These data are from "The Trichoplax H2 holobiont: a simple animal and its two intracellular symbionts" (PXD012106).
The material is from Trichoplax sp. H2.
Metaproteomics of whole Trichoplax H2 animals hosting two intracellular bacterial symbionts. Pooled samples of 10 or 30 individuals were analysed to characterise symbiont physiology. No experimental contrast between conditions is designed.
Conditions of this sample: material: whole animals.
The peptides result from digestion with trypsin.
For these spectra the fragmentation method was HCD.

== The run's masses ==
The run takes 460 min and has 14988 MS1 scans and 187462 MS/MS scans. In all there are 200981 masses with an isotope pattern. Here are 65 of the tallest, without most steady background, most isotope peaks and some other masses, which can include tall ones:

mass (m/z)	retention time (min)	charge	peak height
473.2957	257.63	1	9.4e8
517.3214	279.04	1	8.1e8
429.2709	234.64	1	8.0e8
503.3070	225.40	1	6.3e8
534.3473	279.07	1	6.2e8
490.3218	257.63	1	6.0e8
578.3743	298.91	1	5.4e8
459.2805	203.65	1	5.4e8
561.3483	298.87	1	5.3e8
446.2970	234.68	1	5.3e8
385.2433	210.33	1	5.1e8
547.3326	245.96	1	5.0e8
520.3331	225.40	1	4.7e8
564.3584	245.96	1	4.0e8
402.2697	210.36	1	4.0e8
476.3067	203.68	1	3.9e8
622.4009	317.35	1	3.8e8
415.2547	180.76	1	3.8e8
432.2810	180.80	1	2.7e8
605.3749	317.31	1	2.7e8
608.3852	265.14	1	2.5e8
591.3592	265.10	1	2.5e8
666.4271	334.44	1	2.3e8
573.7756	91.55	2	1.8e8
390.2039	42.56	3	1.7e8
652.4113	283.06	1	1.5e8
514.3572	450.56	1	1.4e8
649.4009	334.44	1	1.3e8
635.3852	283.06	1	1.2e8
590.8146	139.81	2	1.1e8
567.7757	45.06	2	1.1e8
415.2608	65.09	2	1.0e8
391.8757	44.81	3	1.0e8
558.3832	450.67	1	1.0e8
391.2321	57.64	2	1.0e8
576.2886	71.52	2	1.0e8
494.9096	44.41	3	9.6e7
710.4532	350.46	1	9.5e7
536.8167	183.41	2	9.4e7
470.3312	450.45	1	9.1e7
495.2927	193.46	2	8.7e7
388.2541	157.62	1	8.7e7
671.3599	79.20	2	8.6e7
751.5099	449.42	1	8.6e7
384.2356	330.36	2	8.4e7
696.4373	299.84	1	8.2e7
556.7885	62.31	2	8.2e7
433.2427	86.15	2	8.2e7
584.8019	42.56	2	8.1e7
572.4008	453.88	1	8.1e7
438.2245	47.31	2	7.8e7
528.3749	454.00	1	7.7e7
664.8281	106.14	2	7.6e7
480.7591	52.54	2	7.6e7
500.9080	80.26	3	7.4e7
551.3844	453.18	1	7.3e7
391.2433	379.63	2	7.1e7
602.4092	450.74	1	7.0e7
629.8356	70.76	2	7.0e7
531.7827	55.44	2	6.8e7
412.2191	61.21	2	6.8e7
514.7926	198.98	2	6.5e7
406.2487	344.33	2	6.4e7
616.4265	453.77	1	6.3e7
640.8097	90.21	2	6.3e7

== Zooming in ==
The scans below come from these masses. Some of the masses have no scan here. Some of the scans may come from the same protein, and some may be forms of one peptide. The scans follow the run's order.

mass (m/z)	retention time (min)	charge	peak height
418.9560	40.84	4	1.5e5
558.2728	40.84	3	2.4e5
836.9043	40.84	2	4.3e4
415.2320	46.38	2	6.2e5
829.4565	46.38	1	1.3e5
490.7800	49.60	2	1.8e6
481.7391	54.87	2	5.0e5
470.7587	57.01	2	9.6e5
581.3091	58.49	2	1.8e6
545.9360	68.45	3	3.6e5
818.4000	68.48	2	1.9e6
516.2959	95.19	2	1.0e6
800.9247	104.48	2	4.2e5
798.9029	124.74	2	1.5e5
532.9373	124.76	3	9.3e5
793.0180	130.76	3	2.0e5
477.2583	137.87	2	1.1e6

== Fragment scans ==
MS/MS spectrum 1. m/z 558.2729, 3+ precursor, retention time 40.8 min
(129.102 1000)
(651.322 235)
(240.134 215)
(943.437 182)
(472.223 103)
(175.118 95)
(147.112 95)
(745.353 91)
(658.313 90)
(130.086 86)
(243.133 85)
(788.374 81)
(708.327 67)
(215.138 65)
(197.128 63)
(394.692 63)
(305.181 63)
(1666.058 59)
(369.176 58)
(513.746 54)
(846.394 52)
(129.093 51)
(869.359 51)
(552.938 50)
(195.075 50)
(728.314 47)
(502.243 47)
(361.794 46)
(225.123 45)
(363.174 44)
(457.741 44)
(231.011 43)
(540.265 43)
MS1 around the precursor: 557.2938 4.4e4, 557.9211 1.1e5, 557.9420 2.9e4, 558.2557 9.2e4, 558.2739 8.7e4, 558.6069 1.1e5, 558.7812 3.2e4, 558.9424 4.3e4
Annotated peaks: {"147.112": "y1 +K", "305.181": "y3 +SA", "658.313": "y6 +THD", "745.353": "y7 +S", "846.394": "y8 +T", "943.437": "y9 +P", "472.223": "y9²⁺", "708.327": "y13²⁺", "129.102": "y1-H2O", "130.086": "y1-NH3", "728.314": "y7-NH3", "513.746": "y10-H2O²⁺", "240.134": "b2-H2O", "369.176": "b3-H2O"}
Candidate: EKELETPTSTHDSAK
Conf.: 99%

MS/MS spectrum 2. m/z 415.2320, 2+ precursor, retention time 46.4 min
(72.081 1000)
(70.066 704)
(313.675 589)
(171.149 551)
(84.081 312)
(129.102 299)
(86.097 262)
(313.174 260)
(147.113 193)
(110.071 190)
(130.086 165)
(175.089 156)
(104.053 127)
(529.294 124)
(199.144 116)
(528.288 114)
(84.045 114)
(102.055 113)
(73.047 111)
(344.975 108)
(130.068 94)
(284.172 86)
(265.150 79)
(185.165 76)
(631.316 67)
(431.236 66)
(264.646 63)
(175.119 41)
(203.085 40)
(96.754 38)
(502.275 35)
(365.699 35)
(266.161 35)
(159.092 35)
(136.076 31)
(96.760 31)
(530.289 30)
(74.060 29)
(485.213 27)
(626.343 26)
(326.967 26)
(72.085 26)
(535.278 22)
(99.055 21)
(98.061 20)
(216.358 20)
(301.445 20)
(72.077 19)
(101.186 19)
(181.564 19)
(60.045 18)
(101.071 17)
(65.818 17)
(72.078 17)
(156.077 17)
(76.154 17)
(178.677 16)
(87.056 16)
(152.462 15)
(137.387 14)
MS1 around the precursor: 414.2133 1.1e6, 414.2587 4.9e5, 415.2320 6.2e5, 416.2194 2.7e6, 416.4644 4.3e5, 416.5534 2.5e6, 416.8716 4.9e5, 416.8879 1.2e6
Annotated peaks: {"147.113": "y1 +K", "284.172": "y2 +H", "431.236": "y3 +F", "502.275": "y4 +A", "631.316": "y5 +E", "365.699": "y6²⁺ +V", "199.144": "b2 +VV", "129.102": "y1-H2O", "130.086": "y1-NH3", "266.161": "y2-H2O", "528.288": "b5-H2O", "171.149": "a2", "485.213": "internal EAFH", "72.081": "imm. V", "84.045": "imm. E-H2O", "84.081": "imm. K-NH3", "102.055": "imm. E", "110.071": "imm. H"}
Candidate: VVEAFHK
Conf.: 99%

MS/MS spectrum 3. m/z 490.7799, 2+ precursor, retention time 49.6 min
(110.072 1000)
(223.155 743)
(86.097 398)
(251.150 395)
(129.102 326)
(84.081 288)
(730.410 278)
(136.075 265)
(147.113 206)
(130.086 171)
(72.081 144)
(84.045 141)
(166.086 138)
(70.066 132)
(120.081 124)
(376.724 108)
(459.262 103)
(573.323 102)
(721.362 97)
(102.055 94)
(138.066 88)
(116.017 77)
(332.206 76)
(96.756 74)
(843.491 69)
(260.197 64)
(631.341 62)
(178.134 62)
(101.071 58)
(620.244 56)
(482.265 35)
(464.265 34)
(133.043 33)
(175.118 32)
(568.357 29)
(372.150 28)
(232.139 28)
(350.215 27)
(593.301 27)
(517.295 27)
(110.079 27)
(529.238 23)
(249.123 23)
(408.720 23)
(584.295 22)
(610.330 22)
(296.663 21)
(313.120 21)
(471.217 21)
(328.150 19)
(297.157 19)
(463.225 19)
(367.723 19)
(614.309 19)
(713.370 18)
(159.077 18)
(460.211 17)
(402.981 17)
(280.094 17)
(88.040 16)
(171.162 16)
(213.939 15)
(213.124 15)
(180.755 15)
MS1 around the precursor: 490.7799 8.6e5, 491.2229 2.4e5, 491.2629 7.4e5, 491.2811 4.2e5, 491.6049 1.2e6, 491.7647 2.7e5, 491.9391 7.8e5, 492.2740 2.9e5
Annotated peaks: {"147.113": "y1 +K", "260.197": "y2 +L", "517.295": "y4 +EQ", "631.341": "y5 +N", "730.410": "y6 +V", "843.491": "y7 +I", "251.150": "b2 +HI", "350.215": "b3 +V", "464.265": "b4 +N", "593.301": "b5 +E", "297.157": "b5²⁺", "721.362": "b6 +Q", "129.102": "y1-H2O", "130.086": "y1-NH3", "614.309": "y5-NH3", "332.206": "b3-H2O", "408.720": "b7-H2O²⁺", "223.155": "a2", "482.265": "parent-NH3²⁺", "372.150": "internal NEQ", "471.217": "internal VNEQ", "72.081": "imm. V", "84.045": "imm. E-H2O", "84.081": "imm. K-NH3", "86.097": "imm. L/I", "101.071": "imm. Q", "102.055": "imm. E", "110.072": "imm. H"}
Candidate: HIVNEQLK
Conf.: 99%

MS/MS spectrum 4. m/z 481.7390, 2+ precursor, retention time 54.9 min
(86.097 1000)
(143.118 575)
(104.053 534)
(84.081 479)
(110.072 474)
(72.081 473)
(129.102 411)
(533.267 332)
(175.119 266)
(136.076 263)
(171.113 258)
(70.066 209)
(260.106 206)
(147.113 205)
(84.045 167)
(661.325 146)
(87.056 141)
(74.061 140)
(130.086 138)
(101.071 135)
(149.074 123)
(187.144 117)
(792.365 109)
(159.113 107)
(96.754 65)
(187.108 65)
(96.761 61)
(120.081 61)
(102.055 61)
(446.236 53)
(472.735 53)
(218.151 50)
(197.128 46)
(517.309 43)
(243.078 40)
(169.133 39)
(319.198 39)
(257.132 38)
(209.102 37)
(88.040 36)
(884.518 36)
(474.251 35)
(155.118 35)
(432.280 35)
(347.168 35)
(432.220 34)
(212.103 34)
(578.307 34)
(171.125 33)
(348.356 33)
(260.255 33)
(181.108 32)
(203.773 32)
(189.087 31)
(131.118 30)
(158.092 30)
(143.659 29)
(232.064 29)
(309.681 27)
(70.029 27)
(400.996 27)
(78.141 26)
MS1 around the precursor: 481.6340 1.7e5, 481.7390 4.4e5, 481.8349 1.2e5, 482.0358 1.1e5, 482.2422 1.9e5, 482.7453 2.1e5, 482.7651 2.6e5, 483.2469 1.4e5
Annotated peaks: {"175.119": "y1 +R", "347.168": "y3 +GD", "446.236": "y4 +V", "533.267": "y5 +S", "661.325": "y6 +Q", "792.365": "y7 +M", "171.113": "b2 +AV", "158.092": "y1-NH3", "143.118": "a2", "472.735": "parent-H2O²⁺", "72.081": "imm. V", "84.045": "imm. Q-NH3", "88.040": "imm. D", "101.071": "imm. Q", "104.053": "imm. M"}
Candidate: AVMQSVGDR
Conf.: 99%

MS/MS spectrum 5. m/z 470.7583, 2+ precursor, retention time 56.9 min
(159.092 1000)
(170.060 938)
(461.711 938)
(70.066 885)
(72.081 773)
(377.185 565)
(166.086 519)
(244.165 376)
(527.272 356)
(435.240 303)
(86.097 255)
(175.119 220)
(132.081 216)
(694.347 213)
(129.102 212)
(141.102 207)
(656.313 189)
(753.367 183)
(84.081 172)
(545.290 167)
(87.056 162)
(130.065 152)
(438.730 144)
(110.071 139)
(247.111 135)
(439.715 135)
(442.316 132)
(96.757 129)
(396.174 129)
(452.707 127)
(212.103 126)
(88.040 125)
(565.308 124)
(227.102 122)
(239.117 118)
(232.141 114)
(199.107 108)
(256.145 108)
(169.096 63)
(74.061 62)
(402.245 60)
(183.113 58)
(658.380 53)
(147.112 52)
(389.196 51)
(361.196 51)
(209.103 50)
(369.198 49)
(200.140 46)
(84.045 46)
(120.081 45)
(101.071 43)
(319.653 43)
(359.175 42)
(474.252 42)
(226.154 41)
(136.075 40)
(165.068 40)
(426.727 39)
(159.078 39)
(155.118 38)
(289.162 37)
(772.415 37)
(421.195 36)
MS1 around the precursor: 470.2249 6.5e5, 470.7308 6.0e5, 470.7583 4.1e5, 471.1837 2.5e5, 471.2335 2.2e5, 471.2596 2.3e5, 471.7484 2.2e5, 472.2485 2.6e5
Annotated peaks: {"147.112": "y1 +K", "244.165": "y2 +P", "474.252": "y4 +TE", "545.290": "y5 +A", "658.380": "y6 +I", "772.415": "y7 +N", "435.240": "y8²⁺ +P", "169.096": "b2 +AP", "129.102": "y1-H2O", "226.154": "y2-H2O", "426.727": "y8-NH3²⁺", "141.102": "a2", "70.066": "imm. P", "74.061": "imm. T", "84.045": "imm. E-H2O", "84.081": "imm. K-NH3", "86.097": "imm. L/I", "87.056": "imm. N"}
Candidate: APNIATEPK
Conf.: 99%

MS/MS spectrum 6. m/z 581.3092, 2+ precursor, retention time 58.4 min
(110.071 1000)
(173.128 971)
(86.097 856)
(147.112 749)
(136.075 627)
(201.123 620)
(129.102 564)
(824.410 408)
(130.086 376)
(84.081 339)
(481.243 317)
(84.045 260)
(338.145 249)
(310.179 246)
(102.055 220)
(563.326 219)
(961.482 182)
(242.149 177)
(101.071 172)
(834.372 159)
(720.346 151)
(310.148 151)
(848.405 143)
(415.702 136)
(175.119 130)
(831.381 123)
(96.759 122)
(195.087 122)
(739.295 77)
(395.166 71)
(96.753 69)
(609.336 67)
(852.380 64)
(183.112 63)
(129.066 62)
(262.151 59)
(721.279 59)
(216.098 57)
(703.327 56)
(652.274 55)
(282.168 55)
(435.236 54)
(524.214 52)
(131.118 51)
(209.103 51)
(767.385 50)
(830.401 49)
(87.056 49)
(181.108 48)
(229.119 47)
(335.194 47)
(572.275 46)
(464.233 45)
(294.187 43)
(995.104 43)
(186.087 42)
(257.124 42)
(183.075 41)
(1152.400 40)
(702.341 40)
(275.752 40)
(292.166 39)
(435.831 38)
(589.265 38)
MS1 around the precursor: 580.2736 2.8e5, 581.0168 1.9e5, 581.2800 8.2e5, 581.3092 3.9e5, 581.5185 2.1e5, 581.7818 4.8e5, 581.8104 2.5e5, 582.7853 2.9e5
Annotated peaks: {"147.112": "y1 +K", "335.194": "y3 +ST", "464.233": "y4 +E", "720.346": "y6 +QQ", "848.405": "y7 +Q", "961.482": "y8 +L", "481.243": "y8²⁺", "201.123": "b2 +SI", "129.102": "y1-H2O", "130.086": "y1-NH3", "702.341": "y6-H2O", "703.327": "y6-NH3", "830.401": "y7-H2O", "831.381": "y7-NH3", "415.702": "y7-H2O²⁺", "183.112": "b2-H2O", "173.128": "a2", "242.149": "internal LQ", "257.124": "internal QQ", "84.045": "imm. E-H2O", "84.081": "imm. K-NH3", "86.097": "imm. L/I", "101.071": "imm. Q", "102.055": "imm. E"}
Candidate: SILQQQESTK
Conf.: 99%

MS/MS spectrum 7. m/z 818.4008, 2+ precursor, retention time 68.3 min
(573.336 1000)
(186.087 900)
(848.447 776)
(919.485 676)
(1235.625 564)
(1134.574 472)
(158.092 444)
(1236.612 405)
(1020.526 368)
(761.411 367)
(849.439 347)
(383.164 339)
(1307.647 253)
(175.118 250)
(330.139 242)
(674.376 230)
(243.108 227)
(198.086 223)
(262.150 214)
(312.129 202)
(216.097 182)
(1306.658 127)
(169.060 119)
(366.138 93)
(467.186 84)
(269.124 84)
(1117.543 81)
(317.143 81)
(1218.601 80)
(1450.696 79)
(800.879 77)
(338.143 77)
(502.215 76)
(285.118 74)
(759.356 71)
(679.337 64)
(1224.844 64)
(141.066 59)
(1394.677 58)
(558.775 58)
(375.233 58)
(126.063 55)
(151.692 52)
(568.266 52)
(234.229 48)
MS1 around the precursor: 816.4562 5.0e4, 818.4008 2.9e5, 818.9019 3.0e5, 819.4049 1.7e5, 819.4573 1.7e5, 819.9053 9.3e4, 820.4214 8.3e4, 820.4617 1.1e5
Annotated peaks: {"175.118": "y1 +R", "262.150": "y2 +S", "375.233": "y3 +L", "573.336": "y5 +PT", "674.376": "y6 +T", "761.411": "y7 +S", "848.447": "y8 +S", "919.485": "y9 +A", "1020.526": "y10 +T", "1134.574": "y11 +N", "1235.625": "y12 +T", "1306.658": "y13 +A", "1450.696": "y15 +GS", "186.087": "b2 +NA", "243.108": "b3 +G", "330.139": "b4 +S", "1117.543": "y11-NH3", "558.775": "y11-H2O²⁺", "1218.601": "y12-NH3", "169.060": "b2-NH3", "312.129": "b4-H2O", "383.164": "b5-H2O", "158.092": "a2", "198.086": "internal TN-H2O", "216.097": "internal TN", "317.143": "internal TNT"}
Candidate: NAGSATNTASSTPTLSR
Conf.: 99%

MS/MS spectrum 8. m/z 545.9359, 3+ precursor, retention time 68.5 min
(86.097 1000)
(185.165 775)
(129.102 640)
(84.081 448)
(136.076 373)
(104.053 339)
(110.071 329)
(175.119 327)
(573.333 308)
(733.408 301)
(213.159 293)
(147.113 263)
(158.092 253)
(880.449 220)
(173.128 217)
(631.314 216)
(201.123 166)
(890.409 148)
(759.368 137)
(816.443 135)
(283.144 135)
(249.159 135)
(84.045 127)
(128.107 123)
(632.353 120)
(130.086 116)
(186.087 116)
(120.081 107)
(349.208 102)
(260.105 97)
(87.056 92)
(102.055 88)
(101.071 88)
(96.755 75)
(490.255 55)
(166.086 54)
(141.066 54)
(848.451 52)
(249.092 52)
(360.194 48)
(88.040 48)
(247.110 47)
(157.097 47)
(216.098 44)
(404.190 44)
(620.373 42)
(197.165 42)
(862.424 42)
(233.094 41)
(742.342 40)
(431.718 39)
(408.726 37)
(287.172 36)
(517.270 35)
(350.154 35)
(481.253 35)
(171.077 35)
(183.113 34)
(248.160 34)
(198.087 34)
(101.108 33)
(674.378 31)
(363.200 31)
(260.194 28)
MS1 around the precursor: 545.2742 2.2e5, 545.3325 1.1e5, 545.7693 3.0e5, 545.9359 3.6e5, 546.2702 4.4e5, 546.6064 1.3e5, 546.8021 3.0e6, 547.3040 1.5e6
The same neutral mass as scan 7, in a different charge state and at about the same time. The peaks in common include scan 7's b2, y1, y5, y6 and y8.
Annotated peaks: {"175.119": "y1 +R", "573.333": "y5", "287.172": "y5²⁺", "674.378": "y6 +T", "848.451": "y8 +SS", "186.087": "b2 +NA", "87.056": "a1", "158.092": "a2", "198.087": "internal AGS-H2O", "216.098": "internal AGS", "86.097": "imm. L/I"}
Candidate: NAGSATNTASSTPTLSR
Conf.: 90%
Apparently also in the isolation window: IVM(ox)TSPVTTK, 2+, precursor 546.80. Ions: y1 147.113, b2 213.159, y2 248.160, y3 349.208, b3 360.194, y7 733.408, y8 880.449

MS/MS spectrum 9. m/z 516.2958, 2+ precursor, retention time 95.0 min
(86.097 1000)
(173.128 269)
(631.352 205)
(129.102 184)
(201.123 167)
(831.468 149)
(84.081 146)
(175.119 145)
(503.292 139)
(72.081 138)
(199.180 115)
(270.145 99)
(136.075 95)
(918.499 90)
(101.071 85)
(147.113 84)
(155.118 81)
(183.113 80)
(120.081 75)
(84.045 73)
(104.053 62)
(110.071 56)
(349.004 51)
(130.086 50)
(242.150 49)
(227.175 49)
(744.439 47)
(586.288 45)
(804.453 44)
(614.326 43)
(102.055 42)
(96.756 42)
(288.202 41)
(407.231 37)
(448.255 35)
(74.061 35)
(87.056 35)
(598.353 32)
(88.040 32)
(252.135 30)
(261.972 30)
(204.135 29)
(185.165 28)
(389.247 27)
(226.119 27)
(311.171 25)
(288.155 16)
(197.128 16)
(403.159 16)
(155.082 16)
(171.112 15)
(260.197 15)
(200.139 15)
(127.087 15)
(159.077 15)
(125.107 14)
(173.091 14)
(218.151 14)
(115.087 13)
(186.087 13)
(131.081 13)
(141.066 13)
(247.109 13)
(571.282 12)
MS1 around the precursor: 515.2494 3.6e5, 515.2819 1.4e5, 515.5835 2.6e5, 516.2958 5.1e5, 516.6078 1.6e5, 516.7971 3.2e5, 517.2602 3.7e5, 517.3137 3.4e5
Annotated peaks: {"175.119": "y1 +R", "288.202": "y2 +L", "389.247": "y3 +T", "503.292": "y4 +N", "631.352": "y5 +Q", "744.439": "y6 +L", "831.468": "y7 +S", "918.499": "y8 +S", "201.123": "b2 +LS", "288.155": "b3 +S", "614.326": "y5-NH3", "407.231": "y7-H2O²⁺", "183.113": "b2-H2O", "270.145": "b3-H2O", "173.128": "a2", "242.150": "internal LQ", "74.061": "imm. T", "84.045": "imm. Q-NH3", "86.097": "imm. L/I", "87.056": "imm. N", "101.071": "imm. Q"}
Candidate: LSSLQNTLR
Conf.: 99%

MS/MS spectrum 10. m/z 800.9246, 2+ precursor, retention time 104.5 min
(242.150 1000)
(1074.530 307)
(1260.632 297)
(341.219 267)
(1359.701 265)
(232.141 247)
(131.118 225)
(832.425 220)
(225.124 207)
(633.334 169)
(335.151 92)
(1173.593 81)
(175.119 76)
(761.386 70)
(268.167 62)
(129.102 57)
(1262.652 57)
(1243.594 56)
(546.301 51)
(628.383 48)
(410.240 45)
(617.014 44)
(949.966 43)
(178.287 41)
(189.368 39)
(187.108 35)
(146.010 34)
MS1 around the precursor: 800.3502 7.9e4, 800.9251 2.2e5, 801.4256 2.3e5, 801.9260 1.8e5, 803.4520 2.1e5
Annotated peaks: {"175.119": "y1 +R", "232.141": "y2 +G", "546.301": "y5 +NTV", "633.334": "y6 +S", "761.386": "y7 +Q", "832.425": "y8 +A", "1074.530": "y10 +NQ", "1173.593": "y11 +V", "1260.632": "y12 +S", "1359.701": "y13 +V", "242.150": "b2 +IQ", "341.219": "b3 +V", "1243.594": "y12-NH3", "225.124": "b2-NH3", "410.240": "b4-H2O", "187.108": "internal VS"}
Candidate: IQVSVNQAQSNTVGR
Conf.: 99%

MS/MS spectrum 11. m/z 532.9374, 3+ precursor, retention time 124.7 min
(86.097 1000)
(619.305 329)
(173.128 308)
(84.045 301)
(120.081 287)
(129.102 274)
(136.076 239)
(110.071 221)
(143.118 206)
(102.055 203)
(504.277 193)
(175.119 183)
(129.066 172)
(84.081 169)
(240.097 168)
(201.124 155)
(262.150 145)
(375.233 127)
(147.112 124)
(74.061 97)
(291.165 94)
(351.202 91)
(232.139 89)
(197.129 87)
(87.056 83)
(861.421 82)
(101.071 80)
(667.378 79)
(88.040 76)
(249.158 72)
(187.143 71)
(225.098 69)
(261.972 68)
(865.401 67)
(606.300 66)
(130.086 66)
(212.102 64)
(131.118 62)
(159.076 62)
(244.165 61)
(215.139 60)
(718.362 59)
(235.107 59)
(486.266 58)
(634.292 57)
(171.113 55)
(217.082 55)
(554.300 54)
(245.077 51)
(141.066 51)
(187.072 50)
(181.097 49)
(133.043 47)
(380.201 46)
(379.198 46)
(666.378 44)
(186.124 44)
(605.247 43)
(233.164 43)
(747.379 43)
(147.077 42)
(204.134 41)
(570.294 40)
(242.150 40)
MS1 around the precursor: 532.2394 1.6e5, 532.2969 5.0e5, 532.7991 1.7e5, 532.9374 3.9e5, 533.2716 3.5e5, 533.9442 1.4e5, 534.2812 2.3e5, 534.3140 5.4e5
Annotated peaks: {"175.119": "y1 +R", "262.150": "y2 +S", "375.233": "y3 +I", "504.277": "y4 +E", "619.305": "y5 +D", "570.294": "y10²⁺", "486.266": "y4-H2O", "240.097": "b2-H2O", "634.292": "b6-H2O", "747.379": "b7-H2O", "861.421": "b8-H2O", "102.055": "a1", "84.045": "imm. E-H2O", "86.097": "imm. L/I", "87.056": "imm. N", "88.040": "imm. D", "101.071": "imm. Q", "110.071": "imm. H"}
Candidate: EQLSHGLNVDEISR
Conf.: 99%

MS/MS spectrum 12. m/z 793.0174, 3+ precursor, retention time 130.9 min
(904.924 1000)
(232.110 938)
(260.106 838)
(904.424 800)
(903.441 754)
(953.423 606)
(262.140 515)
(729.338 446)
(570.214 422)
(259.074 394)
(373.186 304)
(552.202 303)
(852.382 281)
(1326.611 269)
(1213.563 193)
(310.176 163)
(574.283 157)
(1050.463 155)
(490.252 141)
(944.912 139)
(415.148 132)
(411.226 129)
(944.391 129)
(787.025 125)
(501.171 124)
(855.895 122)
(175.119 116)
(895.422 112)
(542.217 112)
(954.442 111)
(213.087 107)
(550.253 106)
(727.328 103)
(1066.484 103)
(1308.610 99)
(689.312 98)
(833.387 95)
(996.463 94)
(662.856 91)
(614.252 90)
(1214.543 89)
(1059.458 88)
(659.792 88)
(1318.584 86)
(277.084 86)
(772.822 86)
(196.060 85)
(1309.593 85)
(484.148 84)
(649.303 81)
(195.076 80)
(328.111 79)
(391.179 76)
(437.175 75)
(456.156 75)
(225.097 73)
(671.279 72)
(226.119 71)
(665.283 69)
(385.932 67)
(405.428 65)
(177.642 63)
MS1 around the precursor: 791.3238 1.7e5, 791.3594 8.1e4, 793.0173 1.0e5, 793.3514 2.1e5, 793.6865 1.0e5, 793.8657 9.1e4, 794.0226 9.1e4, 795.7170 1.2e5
Annotated peaks: {"262.140": "y2 +DK", "391.179": "y3 +E", "490.252": "y4 +V", "833.387": "y7 +IDD", "550.253": "y9²⁺ +HE", "855.895": "y15²⁺", "904.424": "y16²⁺ +P", "570.214": "b5", "772.822": "b14²⁺", "944.391": "b17²⁺ +IDD", "895.422": "y16-H2O²⁺", "328.111": "b3-H2O", "415.148": "b4-H2O", "552.202": "b5-H2O", "542.217": "a5", "787.025": "parent-H2O³⁺", "904.924": "y16²⁺ M+1"}
Candidate: (ac)-SDTSHPPLQESGHEIDDVEDK
Conf.: 90%

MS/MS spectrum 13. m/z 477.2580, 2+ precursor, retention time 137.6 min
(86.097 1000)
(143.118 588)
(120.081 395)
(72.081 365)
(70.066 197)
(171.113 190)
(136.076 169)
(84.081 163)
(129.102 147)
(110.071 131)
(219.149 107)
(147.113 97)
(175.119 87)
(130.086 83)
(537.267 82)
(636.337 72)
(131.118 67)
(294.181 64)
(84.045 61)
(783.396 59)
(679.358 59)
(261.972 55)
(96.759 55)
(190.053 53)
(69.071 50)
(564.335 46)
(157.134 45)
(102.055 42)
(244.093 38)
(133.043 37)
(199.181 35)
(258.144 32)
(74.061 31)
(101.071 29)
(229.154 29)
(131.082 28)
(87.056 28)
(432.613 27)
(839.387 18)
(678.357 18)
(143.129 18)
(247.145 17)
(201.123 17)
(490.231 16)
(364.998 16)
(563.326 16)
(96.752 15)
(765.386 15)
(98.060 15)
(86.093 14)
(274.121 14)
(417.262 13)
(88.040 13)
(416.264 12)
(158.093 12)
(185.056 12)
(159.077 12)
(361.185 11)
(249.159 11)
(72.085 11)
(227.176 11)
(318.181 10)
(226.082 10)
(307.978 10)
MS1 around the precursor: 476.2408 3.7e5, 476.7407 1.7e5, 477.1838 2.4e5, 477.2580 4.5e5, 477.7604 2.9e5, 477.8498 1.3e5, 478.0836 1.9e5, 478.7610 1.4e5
Annotated peaks: {"147.113": "y1 +K", "294.181": "y2 +F", "537.267": "y4 +NE", "636.337": "y5 +V", "783.396": "y6 +F", "171.113": "b2 +AV", "318.181": "b3 +F", "129.102": "y1-H2O", "130.086": "y1-NH3", "765.386": "y6-H2O", "143.118": "a2", "361.185": "internal FVN", "490.231": "internal FVNE", "72.081": "imm. V", "84.045": "imm. E-H2O", "84.081": "imm. K-NH3", "87.056": "imm. N", "102.055": "imm. E", "120.081": "imm. F"}
Candidate: AVFVNEFK
Conf.: 99%

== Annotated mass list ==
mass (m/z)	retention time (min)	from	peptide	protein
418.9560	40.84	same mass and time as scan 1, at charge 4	EKELETPTSTHDSAK	Enhancer of mRNA-decapping protein 4 WD40 repeat region domain-containing protein (B3S6T8)
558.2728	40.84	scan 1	EKELETPTSTHDSAK	Enhancer of mRNA-decapping protein 4 WD40 repeat region domain-containing protein (B3S6T8)
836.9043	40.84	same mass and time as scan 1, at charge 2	EKELETPTSTHDSAK	Enhancer of mRNA-decapping protein 4 WD40 repeat region domain-containing protein (B3S6T8)
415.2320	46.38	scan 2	VVEAFHK	Enhancer of mRNA-decapping protein 4 WD40 repeat region domain-containing protein (B3S6T8)
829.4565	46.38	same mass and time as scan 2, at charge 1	VVEAFHK	Enhancer of mRNA-decapping protein 4 WD40 repeat region domain-containing protein (B3S6T8)
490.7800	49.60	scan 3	HIVNEQLK	Enhancer of mRNA-decapping protein 4 WD40 repeat region domain-containing protein (B3S6T8)
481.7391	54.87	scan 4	AVMQSVGDR	Enhancer of mRNA-decapping protein 4 WD40 repeat region domain-containing protein (B3S6T8)
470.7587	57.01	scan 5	APNIATEPK	Enhancer of mRNA-decapping protein 4 WD40 repeat region domain-containing protein (B3S6T8)
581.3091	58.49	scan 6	SILQQQESTK	Enhancer of mRNA-decapping protein 4 WD40 repeat region domain-containing protein (B3S6T8)
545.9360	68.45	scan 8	NAGSATNTASSTPTLSR	Enhancer of mRNA-decapping protein 4 WD40 repeat region domain-containing protein (B3S6T8)
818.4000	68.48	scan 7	NAGSATNTASSTPTLSR	Enhancer of mRNA-decapping protein 4 WD40 repeat region domain-containing protein (B3S6T8)
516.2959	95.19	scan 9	LSSLQNTLR	Enhancer of mRNA-decapping protein 4 WD40 repeat region domain-containing protein (B3S6T8)
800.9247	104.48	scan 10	IQVSVNQAQSNTVGR	Enhancer of mRNA-decapping protein 4 WD40 repeat region domain-containing protein (B3S6T8)
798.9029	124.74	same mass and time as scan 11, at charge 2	EQLSHGLNVDEISR	Enhancer of mRNA-decapping protein 4 WD40 repeat region domain-containing protein (B3S6T8)
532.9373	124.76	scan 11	EQLSHGLNVDEISR	Enhancer of mRNA-decapping protein 4 WD40 repeat region domain-containing protein (B3S6T8)
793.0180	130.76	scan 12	(ac)-SDTSHPPLQESGHEIDDVEDK	Enhancer of mRNA-decapping protein 4 WD40 repeat region domain-containing protein (B3S6T8)
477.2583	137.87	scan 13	AVFVNEFK	Enhancer of mRNA-decapping protein 4 WD40 repeat region domain-containing protein (B3S6T8)

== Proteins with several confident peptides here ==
- Scans 1, 2, 3, 4, 5, 6, 7, 8, 9, 10, 11, 12 and 13: 12 peptides of Enhancer of mRNA-decapping protein 4 WD40 repeat region domain-containing protein (TRIADDRAFT_59925, B3S6T8, Trichoplax adhaerens). These scans cover residues 2-22, 490-498, 511-539, 735-743, 767-781, 832-840, 898-915, 965-989 and 1006-1012 of its 1021 residues.